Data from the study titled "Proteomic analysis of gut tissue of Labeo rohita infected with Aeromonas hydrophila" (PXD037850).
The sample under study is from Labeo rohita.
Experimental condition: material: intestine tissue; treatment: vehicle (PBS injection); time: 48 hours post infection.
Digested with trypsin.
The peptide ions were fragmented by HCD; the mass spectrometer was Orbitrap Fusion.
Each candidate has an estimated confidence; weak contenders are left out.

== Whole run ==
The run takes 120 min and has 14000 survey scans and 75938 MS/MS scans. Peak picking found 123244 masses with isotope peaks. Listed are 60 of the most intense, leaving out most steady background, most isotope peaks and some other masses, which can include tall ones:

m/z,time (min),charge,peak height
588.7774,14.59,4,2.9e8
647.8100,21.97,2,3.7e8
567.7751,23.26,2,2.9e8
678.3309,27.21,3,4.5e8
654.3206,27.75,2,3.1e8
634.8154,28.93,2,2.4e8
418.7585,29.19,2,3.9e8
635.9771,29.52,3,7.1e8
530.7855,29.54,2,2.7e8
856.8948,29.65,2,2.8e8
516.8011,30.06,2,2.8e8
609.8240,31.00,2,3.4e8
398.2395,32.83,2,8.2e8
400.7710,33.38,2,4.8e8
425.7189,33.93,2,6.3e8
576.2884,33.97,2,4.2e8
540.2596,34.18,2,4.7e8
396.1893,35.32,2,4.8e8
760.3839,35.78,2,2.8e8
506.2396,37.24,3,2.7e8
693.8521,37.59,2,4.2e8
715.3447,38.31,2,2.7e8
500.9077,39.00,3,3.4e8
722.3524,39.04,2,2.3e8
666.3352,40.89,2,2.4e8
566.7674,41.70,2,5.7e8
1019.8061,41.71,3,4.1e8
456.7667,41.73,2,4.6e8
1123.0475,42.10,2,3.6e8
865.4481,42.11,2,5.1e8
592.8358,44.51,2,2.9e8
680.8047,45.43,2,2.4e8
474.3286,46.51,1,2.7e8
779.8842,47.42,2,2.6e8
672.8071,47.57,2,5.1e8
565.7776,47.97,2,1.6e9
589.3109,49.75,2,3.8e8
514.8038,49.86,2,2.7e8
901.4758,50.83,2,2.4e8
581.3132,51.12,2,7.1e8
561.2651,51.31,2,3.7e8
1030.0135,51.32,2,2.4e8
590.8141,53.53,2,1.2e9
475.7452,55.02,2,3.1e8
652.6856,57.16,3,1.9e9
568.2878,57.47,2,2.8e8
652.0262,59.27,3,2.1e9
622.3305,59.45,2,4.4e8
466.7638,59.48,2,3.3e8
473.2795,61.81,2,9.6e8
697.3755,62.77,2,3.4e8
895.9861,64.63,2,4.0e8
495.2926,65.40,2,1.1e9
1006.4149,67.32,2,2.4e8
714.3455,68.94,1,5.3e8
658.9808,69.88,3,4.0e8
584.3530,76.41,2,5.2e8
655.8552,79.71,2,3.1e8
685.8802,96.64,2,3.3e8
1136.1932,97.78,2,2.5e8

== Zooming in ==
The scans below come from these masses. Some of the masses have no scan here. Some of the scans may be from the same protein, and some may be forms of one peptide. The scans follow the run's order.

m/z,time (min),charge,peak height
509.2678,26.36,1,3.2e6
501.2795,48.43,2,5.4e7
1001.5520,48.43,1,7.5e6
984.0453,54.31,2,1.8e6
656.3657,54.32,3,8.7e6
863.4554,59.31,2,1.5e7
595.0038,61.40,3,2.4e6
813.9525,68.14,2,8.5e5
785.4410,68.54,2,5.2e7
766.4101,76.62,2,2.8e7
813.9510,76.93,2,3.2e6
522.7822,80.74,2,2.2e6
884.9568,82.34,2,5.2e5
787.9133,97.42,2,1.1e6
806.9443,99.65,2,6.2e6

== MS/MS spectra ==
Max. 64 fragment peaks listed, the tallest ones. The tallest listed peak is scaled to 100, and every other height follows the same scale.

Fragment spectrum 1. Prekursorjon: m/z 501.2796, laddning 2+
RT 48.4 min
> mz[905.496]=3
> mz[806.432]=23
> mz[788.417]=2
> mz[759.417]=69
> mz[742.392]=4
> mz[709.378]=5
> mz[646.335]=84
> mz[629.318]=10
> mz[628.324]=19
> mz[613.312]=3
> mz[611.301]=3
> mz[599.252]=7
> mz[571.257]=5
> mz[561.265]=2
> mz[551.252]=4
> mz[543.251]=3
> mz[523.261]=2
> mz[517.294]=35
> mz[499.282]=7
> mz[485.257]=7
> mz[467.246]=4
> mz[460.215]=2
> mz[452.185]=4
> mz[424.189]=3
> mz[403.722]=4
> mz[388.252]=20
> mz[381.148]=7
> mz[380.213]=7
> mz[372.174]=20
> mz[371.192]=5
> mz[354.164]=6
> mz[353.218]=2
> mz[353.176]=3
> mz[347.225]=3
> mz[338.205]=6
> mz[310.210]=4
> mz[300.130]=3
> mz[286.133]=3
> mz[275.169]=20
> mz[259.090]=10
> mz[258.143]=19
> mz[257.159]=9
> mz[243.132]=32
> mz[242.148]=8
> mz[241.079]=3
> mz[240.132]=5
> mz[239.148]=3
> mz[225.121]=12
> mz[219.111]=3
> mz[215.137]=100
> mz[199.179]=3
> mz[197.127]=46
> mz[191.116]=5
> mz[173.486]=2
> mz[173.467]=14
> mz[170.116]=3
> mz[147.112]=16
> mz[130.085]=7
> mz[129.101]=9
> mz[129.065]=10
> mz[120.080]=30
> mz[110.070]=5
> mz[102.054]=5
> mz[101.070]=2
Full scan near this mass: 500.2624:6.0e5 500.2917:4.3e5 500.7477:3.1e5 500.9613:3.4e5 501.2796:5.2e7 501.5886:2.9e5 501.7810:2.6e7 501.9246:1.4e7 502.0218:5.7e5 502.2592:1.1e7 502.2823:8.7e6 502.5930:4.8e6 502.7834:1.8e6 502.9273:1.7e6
Ion assignments: y1 147.112, y2 275.169, y3 388.252, y4 517.294, y5 646.335, y6 759.417, y6++ 380.213, b2 243.132, b4 485.257, y1-H2O 129.101, y1-NH3 130.085, y2-H2O 257.159, y2-NH3 258.143, y4-H2O 499.282, y5-H2O 628.324, y6-NH3 742.392, b2-H2O 225.121, b3-H2O 338.205, b4-H2O 467.246, a1 102.054, a2 215.137, int(EE-H2O) 241.079, int(LQ) 242.148, int(EE) 259.090, int(ELQ-H2O) 353.176, int(IEE-H2O) 354.164, int(ELQ) 371.192, int(IEE) 372.174, imm. Q 101.070
Match: EIIEELQK (99%)
Protein: 14 kDa apolipo (ROHU_030833, A0A498LXY1)
Another precursor seems to contribute: FADQHVPGSAFTVK [z=3] - b2 219.111, y3 347.225, b5 599.252, y7 709.378, y8 806.432, y9 905.496

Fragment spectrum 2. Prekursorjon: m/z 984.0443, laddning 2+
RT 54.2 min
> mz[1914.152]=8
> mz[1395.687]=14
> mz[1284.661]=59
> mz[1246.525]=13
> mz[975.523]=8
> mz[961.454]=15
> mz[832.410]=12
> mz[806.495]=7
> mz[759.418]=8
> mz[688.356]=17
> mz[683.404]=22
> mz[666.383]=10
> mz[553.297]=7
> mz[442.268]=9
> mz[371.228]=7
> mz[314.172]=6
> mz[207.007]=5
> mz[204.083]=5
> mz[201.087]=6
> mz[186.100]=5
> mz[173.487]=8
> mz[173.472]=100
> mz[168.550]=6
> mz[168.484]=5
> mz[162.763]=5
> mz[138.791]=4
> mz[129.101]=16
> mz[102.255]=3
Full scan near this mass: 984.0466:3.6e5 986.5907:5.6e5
Ion assignments: y7 688.356, y9 832.410, y10 961.454, y13 1284.661, b3 371.228, b4 442.268, b6 683.404, y1-H2O 129.101, y14-NH3 1395.687, b6-NH3 666.383, b15-NH3++ 759.418, prec-NH3++ 975.523, int(EA) 201.087, int(EAL) 314.172
Match: LKEALQPLLEGSPTGSQAK (90%)
Protein: 14 kDa apolipo (ROHU_030833, A0A498LXY1)

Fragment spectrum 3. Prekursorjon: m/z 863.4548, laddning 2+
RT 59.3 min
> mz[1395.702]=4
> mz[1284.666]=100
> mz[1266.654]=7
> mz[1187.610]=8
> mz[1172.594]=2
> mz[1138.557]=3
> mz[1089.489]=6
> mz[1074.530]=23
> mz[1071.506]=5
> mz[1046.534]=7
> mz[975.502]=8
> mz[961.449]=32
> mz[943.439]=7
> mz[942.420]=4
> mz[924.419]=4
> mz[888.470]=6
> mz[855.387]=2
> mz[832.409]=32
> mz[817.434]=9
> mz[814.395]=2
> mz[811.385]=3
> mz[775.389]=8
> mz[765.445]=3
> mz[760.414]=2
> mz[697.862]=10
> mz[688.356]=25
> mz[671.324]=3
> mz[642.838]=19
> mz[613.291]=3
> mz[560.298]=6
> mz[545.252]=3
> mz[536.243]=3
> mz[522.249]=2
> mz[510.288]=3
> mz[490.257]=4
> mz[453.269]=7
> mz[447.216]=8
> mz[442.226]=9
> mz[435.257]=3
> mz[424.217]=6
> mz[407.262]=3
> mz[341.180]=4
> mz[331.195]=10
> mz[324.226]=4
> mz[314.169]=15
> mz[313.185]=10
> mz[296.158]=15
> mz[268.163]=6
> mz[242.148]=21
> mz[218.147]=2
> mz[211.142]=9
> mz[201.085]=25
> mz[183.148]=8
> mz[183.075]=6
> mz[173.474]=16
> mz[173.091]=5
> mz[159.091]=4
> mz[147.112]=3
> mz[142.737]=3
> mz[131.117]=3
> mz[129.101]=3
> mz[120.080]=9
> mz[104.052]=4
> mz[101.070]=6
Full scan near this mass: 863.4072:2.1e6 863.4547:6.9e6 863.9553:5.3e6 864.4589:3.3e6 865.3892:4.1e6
Relative to scan 2, this peptide measures about 241.18 Da lighter. Recurring here: that scan's y7, y9, y10 and y13. Moved by the same mass: scan 2's b4 to 201.085 (b2 here), b6 to 442.226 (b4 here).
Ion assignments: y1 147.112, y2 218.147, y5 490.257, y7 688.356, y8 775.389, y9 832.409, y10 961.449, y11 1074.530, y12 1187.610, y13 1284.666, y13++ 642.838, b2 201.085, b3 314.169, b4 442.226, b7 765.445, y1-H2O 129.101, y7-NH3 671.324, y9-H2O 814.395, y10-H2O 943.439, y13-H2O 1266.654, y14-NH3 1395.702, y14-H2O++ 697.862, b2-H2O 183.075, b3-H2O 296.158, b4-H2O 424.217, b5-NH3 522.249, a2 173.091, int(PL-CO) 183.148, int(PL) 211.142, int(LQ) 242.148, int(ALQ) 313.185, int(PLL) 324.226, int(PLLE) 453.269, int(PLLEG) 510.288, imm. Q 101.070
Match: EALQPLLEGSPTGSQAK (99%)
Protein: 14 kDa apolipo (ROHU_030833, A0A498LXY1)

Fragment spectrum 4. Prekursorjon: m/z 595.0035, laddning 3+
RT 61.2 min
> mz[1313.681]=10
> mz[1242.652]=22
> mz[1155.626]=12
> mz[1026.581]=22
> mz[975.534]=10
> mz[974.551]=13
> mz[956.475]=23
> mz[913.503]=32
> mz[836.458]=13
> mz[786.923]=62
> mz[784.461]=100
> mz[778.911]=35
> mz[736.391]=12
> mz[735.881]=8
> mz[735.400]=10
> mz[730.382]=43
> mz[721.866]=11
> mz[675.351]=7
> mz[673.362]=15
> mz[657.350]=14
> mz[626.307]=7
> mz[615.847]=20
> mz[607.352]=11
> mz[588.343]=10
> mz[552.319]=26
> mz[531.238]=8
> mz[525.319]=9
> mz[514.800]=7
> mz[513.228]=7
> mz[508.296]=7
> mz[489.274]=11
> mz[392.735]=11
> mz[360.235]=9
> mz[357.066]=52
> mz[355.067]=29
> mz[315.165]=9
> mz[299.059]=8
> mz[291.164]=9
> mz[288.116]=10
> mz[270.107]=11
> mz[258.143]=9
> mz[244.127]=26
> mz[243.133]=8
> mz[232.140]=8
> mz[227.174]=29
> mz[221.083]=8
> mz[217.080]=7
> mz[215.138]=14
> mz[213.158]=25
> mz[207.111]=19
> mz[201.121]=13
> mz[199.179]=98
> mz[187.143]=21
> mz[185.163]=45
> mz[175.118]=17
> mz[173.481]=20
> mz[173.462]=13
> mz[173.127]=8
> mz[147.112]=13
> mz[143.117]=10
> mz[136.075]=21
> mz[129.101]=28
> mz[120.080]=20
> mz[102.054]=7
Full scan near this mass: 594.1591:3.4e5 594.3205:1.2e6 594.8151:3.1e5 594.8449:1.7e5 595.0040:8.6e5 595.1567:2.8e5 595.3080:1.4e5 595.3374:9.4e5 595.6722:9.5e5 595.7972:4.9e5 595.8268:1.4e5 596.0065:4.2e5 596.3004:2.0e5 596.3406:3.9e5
Ion assignments: y1 175.118, y2 232.140, y3 360.235, y4 489.274, y5 588.343, y7 784.461, y7++ 392.735, y8 913.503, y9 1026.581, y10 1155.626, y11 1242.652, y12 1313.681, y12++ 657.350, y14++ 735.400, y15++ 778.911, b2 227.174, a2 199.179, int(SGV) 244.127, int(ISG) 258.143, int(ASE-H2O) 270.107, int(ASE) 288.116, int(EKG) 315.165, imm. E 102.054
Match: IISGVASELEPVVEKGR (99%)
Protein: 14 kDa apolipo (ROHU_030833, A0A498LXY1)

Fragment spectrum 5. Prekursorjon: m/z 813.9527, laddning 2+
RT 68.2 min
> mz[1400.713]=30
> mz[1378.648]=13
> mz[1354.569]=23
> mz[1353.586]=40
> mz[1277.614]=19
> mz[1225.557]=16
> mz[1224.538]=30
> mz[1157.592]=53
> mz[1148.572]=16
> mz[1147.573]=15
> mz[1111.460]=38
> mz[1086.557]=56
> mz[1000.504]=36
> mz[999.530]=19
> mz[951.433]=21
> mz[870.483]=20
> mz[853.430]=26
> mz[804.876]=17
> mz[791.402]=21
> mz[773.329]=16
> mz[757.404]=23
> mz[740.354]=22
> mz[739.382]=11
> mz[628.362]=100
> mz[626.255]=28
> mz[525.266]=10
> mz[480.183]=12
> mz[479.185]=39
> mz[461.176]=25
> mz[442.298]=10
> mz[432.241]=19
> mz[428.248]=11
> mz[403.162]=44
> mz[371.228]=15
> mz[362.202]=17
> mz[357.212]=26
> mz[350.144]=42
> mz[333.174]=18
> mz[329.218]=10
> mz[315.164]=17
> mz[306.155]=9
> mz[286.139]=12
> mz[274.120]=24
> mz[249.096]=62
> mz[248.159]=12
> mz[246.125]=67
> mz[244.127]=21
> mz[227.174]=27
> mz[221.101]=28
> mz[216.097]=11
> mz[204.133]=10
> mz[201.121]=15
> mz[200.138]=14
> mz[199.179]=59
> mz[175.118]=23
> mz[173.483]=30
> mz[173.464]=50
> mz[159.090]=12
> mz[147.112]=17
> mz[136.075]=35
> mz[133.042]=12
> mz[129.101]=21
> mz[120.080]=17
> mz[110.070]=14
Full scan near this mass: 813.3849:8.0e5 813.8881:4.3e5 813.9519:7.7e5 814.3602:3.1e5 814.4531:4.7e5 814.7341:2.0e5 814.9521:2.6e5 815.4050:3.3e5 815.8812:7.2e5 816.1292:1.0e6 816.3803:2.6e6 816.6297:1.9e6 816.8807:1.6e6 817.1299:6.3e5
Compared with scan 4, this peptide measures about 156.10 Da lighter. The peaks in common include that scan's b2. Shifted by that mass: that scan's y4 to 333.174 (y2 here), y5 to 432.241 (y3 here), y11 to 1086.557 (y9 here), y12 to 1157.592 (y10 here).
Ion assignments: y1 147.112, y2 333.174, y3 432.241, y9 1086.557, y10 1157.592, y13 1400.713, b2 227.174, b4 371.228, b7 628.362, b8 757.404, b9 870.483, b10 999.530, y1-H2O 129.101, y2-H2O 315.164, a2 199.179, int(SGV) 244.127, int(ISGV) 357.212
Match: IISGVASELEPVVE(cam)K (75%)
Protein: 14 kDa apolipo (ROHU_030833, A0A498LXY1), if the peptide is right

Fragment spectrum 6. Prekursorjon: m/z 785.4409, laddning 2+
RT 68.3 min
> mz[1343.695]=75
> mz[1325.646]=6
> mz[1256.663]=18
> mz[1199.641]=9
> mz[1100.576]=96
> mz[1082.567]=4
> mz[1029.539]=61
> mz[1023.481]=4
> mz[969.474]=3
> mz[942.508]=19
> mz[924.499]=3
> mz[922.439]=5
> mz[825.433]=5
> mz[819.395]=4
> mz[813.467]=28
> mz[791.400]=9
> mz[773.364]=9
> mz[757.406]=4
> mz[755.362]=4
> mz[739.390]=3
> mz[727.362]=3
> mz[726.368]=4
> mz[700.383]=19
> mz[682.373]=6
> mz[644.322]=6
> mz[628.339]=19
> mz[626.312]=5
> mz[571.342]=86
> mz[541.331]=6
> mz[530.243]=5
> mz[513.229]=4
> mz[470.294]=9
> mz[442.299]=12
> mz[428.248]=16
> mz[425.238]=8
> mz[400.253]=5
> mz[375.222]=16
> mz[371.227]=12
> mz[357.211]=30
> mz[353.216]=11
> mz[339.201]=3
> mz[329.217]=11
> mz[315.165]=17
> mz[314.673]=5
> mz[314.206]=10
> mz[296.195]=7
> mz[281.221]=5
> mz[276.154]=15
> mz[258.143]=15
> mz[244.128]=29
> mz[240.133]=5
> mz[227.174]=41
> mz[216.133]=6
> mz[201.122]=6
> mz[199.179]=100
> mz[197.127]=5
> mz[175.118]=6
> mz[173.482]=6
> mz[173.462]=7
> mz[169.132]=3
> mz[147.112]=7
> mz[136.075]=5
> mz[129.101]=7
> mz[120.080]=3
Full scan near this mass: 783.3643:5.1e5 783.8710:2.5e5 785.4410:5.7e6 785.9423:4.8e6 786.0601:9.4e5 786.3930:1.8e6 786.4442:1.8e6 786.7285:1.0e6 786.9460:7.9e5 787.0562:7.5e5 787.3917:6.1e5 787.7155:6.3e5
Against scan 4, the neutral mass is about 213.12 Da lighter. Recurring here: scan 4's b2. Moved by the same mass: scan 4's y3 to 147.112 (y1 here), y4 to 276.154 (y2 here), y5 to 375.222 (y3 here), y7 to 571.342 (y5 here), y8 to 700.383 (y6 here).
Ion assignments: y1 147.112, y2 276.154, y3 375.222, y5 571.342, y6 700.383, y7 813.467, y8 942.508, y9 1029.539, y10 1100.576, y11 1199.641, y12 1256.663, y13 1343.695, b2 227.174, b3 314.206, b4 371.227, b5 470.294, b6 541.331, b8 757.406, y1-H2O 129.101, y2-H2O 258.143, y3-H2O 357.211, y6-H2O 682.373, y8-H2O 924.499, y10-H2O 1082.567, b3-H2O 296.195, b4-H2O 353.216, b8-H2O 739.390, a2 199.179, a5 442.299, int(PV-CO) 169.132, int(PV) 197.127, int(IS) 201.122, int(SGVA) 315.165, int(EPVV) 425.238
Match: IISGVASELEPVVEK (99%)
Protein: 14 kDa apolipo (ROHU_030833, A0A498LXY1)
Another precursor seems to contribute: KDLYANNVLSGGTTMYPGIADR [z=3] - y1 175.118, b2 244.128, y6 628.339, y7 791.400, b7 819.395, y8 922.439, y9 1023.481

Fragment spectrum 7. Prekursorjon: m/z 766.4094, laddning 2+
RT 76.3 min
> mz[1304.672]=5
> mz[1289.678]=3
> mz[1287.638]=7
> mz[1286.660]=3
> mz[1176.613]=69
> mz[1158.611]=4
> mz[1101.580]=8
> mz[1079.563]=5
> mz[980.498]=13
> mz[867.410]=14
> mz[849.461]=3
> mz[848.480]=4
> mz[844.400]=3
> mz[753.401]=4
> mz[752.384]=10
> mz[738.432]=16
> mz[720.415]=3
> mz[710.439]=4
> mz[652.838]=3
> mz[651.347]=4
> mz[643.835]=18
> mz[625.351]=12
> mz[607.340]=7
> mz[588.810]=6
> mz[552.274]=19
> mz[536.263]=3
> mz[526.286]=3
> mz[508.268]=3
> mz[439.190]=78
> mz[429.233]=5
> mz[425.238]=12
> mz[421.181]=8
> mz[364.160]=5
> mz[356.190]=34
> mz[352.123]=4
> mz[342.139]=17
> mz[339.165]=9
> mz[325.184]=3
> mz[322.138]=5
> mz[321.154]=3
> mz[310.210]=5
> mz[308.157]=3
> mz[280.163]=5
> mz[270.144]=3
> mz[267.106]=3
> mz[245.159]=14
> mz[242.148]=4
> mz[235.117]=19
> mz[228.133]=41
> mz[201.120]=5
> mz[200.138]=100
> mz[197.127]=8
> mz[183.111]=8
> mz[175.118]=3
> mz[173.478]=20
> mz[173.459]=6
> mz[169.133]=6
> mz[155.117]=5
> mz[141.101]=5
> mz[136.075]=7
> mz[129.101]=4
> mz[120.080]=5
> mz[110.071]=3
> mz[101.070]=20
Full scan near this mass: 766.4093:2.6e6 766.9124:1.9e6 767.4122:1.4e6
Ion assignments: y3 342.139, y4 439.190, y5 552.274, y6 651.347, y7 752.384, y8 867.410, y9 980.498, y10 1079.563, y11 1176.613, y11++ 588.810, y12 1304.672, y12++ 652.838, b2 228.133, b3 356.190, y4-H2O 421.181, y11-H2O 1158.611, y12-H2O 1286.660, y12-NH3 1287.638, y12-H2O++ 643.835, b3-NH3 339.165, a2 200.138, int(PV-CO) 169.133, int(TV-H2O) 183.111, int(PV) 197.127, int(TV) 201.120, int(PH) 235.117, int(IQ) 242.148, int(HE) 267.106, int(PVL) 310.210, int(QPV) 325.184, int(PHE) 364.160, int(PVLD) 425.238, int(VLDT) 429.233, int(PVLDT) 526.286, int(PVLDTV) 625.351, imm. Q 101.070, imm. H 110.071
Match: NIQPVLDTVLPHEG (99%)
Protein: 14 kDa apolipo (ROHU_030833, A0A498LXY1)

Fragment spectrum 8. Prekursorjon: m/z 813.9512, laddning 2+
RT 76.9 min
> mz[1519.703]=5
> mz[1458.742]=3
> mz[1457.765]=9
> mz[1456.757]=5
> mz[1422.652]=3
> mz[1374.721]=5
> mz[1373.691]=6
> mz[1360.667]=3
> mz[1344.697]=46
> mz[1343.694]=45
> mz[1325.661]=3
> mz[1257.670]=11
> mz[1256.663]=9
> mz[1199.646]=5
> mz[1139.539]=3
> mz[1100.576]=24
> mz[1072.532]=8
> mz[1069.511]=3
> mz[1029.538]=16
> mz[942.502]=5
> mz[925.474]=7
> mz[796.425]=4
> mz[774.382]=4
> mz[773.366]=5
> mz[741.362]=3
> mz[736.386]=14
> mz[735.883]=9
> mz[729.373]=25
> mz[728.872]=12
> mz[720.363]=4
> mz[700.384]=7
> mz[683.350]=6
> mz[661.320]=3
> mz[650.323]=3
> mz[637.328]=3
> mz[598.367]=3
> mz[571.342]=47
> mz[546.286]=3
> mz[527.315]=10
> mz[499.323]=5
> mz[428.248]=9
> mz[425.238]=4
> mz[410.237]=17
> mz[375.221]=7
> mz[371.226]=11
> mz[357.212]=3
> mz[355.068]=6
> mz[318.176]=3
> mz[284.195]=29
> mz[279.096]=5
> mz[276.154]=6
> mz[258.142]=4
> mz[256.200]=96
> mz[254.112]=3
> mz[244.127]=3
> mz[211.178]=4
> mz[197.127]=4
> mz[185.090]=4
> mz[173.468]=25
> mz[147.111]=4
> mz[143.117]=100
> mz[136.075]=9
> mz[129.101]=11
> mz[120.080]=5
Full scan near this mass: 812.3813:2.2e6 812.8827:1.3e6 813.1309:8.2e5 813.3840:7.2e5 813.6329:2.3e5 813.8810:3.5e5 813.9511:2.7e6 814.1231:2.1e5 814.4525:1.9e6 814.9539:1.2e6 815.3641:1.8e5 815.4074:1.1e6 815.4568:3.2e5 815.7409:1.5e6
Against scan 6, this peptide measures about 57.02 Da heavier. Shared peaks include that scan's y5, y6, y8, y9, y10, y11, y12 and y13. Shifted by that mass: scan 6's b2 to 284.195, b3 to 371.226, b4 to 428.248, b5 to 527.315.
Ion assignments: y1 147.111, y2 276.154, y3 375.221, y5 571.342, y6 700.384, y8 942.502, y9 1029.538, y10 1100.576, y11 1199.646, y12 1256.663, y13 1343.694, b2 284.195, b3 371.226, b4 428.248, b5 527.315, y1-H2O 129.101, y2-H2O 258.142, y3-H2O 357.212, y6-NH3 683.350, y8-NH3 925.474, b4-H2O 410.237, a1 143.117, a2 256.200, a5 499.323, int(PV) 197.127, int(SGV) 244.127, int(EPVV) 425.238, y12 isotope 1257.670, y13 isotope 1344.697
Match: (cam)-IISGVASELEPVVEK (70%)
Protein: 14 kDa apolipo (ROHU_030833, A0A498LXY1), if the peptide is right

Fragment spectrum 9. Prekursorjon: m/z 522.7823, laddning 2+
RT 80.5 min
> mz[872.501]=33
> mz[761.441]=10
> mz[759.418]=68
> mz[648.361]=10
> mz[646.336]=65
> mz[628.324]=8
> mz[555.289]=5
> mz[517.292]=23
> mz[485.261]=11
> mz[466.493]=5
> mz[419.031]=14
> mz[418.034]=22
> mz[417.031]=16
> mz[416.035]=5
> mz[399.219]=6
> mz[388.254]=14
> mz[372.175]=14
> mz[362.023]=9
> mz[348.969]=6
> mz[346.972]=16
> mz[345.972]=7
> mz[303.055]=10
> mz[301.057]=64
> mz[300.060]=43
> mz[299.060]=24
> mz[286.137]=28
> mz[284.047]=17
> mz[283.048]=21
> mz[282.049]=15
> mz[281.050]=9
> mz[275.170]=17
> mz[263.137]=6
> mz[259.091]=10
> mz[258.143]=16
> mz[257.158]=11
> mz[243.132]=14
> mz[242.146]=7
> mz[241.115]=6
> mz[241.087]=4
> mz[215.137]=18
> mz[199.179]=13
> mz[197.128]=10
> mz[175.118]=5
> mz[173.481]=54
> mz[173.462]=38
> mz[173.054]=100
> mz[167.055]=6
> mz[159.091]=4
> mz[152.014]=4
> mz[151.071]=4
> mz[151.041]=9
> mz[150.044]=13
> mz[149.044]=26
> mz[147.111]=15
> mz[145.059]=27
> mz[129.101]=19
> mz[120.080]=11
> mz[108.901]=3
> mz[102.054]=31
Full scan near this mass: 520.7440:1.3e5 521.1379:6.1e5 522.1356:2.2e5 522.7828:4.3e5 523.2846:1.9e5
Against scan 1, the neutral mass is about 43.01 Da heavier. The peaks in common include that scan's y1, y2, y3, y4, y5 and y6. Shifted by that mass: scan 1's b2 to 286.137.
Ion assignments: y1 147.111, y2 275.170, y3 388.254, y4 517.292, y5 646.336, y6 759.418, y7 872.501, b1 173.054, b2 286.137, b3 399.219, y1-H2O 129.101, y2-H2O 257.158, y5-H2O 628.324, a1 145.059, a2 258.143, int(IEE) 372.175, imm. E 102.054
Match: (carb)-EIIEELQK (90%)
Protein: 14 kDa apolipo (ROHU_030833, A0A498LXY1)

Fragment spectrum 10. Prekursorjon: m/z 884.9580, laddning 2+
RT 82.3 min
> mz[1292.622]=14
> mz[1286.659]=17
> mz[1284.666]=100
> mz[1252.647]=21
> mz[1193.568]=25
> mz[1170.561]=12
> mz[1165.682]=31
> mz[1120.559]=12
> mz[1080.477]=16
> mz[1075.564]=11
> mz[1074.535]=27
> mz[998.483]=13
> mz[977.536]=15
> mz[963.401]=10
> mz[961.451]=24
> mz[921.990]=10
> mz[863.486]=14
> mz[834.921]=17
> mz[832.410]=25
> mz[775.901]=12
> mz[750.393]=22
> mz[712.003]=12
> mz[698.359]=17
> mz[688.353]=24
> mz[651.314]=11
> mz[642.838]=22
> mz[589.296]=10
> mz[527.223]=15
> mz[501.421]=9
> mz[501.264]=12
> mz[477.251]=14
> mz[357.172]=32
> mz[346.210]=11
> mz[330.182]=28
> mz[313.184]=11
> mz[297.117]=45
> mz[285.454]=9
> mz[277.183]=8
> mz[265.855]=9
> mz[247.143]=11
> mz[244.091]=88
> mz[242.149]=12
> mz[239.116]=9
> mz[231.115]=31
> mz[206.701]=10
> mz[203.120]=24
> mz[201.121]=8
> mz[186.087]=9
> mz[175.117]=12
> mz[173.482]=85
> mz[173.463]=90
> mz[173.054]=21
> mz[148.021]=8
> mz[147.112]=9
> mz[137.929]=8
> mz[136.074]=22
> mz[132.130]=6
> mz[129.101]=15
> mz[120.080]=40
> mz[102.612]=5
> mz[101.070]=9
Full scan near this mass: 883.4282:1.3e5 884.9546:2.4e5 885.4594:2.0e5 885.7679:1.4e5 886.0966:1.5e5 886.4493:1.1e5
Relative to scan 3, the neutral mass is about 43.01 Da heavier. Shared peaks include scan 3's y1, y7, y9, y10, y11, y13 and y13++. Shifted by that mass: scan 3's b2 to 244.091, b3 to 357.172.
Ion assignments: y1 147.112, y3 346.210, y7 688.353, y9 832.410, y10 961.451, y11 1074.535, y13 1284.666, y13++ 642.838, b1 173.054, b2 244.091, b3 357.172, y1-H2O 129.101, y2-NH3 201.121, y14-NH3++ 698.359, int(ALQ) 313.184, imm. Q 101.070
Match: (carb)-EALQPLLEGSPTGSQAK (90%)
Protein: 14 kDa apolipo (ROHU_030833, A0A498LXY1)

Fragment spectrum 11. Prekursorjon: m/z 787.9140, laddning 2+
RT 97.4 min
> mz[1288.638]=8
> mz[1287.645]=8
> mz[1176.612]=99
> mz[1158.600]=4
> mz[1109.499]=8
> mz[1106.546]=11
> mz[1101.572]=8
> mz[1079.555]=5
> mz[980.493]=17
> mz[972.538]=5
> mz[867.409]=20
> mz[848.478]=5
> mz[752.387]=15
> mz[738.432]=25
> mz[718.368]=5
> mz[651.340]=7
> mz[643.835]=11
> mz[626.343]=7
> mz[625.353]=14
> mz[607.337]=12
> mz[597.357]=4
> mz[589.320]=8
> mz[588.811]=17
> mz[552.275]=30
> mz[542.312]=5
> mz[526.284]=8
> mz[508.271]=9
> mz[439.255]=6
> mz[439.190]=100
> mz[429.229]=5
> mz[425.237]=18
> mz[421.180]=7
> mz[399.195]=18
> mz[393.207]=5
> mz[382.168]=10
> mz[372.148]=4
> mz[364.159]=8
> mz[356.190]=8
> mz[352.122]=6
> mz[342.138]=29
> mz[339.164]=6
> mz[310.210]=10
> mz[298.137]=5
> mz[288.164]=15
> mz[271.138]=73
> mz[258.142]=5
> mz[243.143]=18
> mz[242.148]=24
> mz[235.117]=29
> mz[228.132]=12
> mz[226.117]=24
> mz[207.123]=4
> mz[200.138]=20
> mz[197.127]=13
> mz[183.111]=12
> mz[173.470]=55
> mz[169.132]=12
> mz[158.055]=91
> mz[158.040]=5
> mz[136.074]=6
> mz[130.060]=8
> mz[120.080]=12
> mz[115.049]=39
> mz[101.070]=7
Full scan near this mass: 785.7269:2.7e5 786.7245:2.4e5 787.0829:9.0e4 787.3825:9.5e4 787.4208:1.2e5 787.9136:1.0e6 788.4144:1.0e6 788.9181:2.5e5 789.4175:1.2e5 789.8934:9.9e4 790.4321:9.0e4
Against scan 7, this peptide measures about 43.01 Da heavier. Shared peaks include scan 7's y5, y6, y7, y8, y9, y10, y11 and y11++. Moved by the same mass: scan 7's b2 to 271.138, b3 to 399.195.
Ion assignments: y3 342.138, y4 439.190, y5 552.275, y6 651.340, y7 752.387, y8 867.409, y9 980.493, y10 1079.555, y11 1176.612, y11++ 588.811, b1 158.055, b2 271.138, b3 399.195, y4-H2O 421.180, y11-H2O 1158.600, y12-NH3 1287.645, y12-H2O++ 643.835, b3-NH3 382.168, a1 130.060, a2 243.143, int(PV-CO) 169.132, int(PV) 197.127, int(PH-CO) 207.123, int(QP) 226.117, int(PH) 235.117, int(IQ) 242.148, int(PVL) 310.210, int(PHE) 364.159, int(PVLD) 425.237, int(VLDT) 429.229, int(PVLDT) 526.284, int(PVLDTV) 625.353, imm. Q 101.070, y12-NH3 isotope 1288.638
Match: (carb)-NIQPVLDTVLPHEG (90%)
Protein: 14 kDa apolipo (ROHU_030833, A0A498LXY1)

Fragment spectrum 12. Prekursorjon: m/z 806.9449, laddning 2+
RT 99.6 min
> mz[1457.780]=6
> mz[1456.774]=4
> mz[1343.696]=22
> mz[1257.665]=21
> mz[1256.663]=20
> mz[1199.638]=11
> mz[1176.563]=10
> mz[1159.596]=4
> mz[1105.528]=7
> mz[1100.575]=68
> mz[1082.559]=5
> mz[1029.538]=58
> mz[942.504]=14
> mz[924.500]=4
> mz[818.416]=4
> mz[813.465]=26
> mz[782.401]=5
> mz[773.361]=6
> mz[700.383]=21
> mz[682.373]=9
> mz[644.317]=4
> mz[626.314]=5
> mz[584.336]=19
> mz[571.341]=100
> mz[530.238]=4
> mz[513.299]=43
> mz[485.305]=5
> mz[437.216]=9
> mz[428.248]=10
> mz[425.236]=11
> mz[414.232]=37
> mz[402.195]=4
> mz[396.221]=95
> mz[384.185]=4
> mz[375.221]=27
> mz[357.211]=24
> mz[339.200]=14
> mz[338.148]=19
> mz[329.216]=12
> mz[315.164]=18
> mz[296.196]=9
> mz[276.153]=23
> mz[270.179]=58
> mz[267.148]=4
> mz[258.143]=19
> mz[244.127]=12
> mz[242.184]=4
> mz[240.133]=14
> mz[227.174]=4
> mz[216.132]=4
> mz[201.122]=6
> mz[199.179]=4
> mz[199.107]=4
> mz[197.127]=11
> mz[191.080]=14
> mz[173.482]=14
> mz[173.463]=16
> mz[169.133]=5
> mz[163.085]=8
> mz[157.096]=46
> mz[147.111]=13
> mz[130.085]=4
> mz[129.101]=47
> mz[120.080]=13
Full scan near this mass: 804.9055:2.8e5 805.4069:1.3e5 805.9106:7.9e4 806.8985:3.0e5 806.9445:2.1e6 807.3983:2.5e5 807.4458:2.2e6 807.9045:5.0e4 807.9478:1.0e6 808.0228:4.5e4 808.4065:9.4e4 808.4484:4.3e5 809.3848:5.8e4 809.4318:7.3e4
Relative to scan 6, the neutral mass is about 43.01 Da heavier. Shared peaks include that scan's y6, y7, y8, y9, y10, y11, y12 and y13. Shifted by that mass: scan 6's b2 to 270.179, b3 to 357.211, b4 to 414.232, b5 to 513.299, b6 to 584.336.
Ion assignments: y1 147.111, y2 276.153, y3 375.221, y5 571.341, y6 700.383, y7 813.465, y8 942.504, y9 1029.538, y10 1100.575, y11 1199.638, y12 1256.663, y13 1343.696, y14 1456.774, b1 157.096, b2 270.179, b3 357.211, b4 414.232, b5 513.299, b6 584.336, y1-NH3 130.085, y2-H2O 258.143, y6-H2O 682.373, y8-H2O 924.500, y10-H2O 1082.559, b3-H2O 339.200, b4-H2O 396.221, b8-H2O 782.401, a1 129.101, a2 242.184, a3 329.216, a5 485.305, int(PV-CO) 169.133, int(PV) 197.127, int(IS) 201.122, int(SGV) 244.127, int(PVV) 296.196, int(SGVA) 315.164, int(EPVV) 425.236, y12 isotope 1257.665, y14 isotope 1457.780
Match: (carb)-IISGVASELEPVVEK (90%)
Protein: 14 kDa apolipo (ROHU_030833, A0A498LXY1)

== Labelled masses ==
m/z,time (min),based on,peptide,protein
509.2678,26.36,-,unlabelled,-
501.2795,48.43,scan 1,EIIEELQK,14 kDa apolipo (A0A498LXY1)
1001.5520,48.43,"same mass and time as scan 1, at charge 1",EIIEELQK,14 kDa apolipo (A0A498LXY1)
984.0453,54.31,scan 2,LKEALQPLLEGSPTGSQAK,14 kDa apolipo (A0A498LXY1)
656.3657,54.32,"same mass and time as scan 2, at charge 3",LKEALQPLLEGSPTGSQAK,14 kDa apolipo (A0A498LXY1)
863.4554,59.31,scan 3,EALQPLLEGSPTGSQAK,14 kDa apolipo (A0A498LXY1)
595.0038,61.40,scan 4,IISGVASELEPVVEKGR,14 kDa apolipo (A0A498LXY1)
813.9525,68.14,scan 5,IISGVASELEPVVE(cam)K (uncertain),"14 kDa apolipo (A0A498LXY1), if the peptide is right"
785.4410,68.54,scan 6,IISGVASELEPVVEK,14 kDa apolipo (A0A498LXY1)
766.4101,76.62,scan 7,NIQPVLDTVLPHEG,14 kDa apolipo (A0A498LXY1)
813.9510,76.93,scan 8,(cam)-IISGVASELEPVVEK (uncertain),"14 kDa apolipo (A0A498LXY1), if the peptide is right"
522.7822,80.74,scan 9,(carb)-EIIEELQK,14 kDa apolipo (A0A498LXY1)
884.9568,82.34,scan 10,(carb)-EALQPLLEGSPTGSQAK,14 kDa apolipo (A0A498LXY1)
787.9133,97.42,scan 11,(carb)-NIQPVLDTVLPHEG,14 kDa apolipo (A0A498LXY1)
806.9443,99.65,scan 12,(carb)-IISGVASELEPVVEK,14 kDa apolipo (A0A498LXY1)

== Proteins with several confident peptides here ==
- Scans 1, 2, 3, 4, 6, 7, 9, 10, 11 and 12: 6 peptides of 14 kDa apolipo (ROHU_030833, A0A498LXY1). These scans cover residues 193-219, 229-245 and 270-283 of its 283 residues. Scans 5 and 8 may belong here too.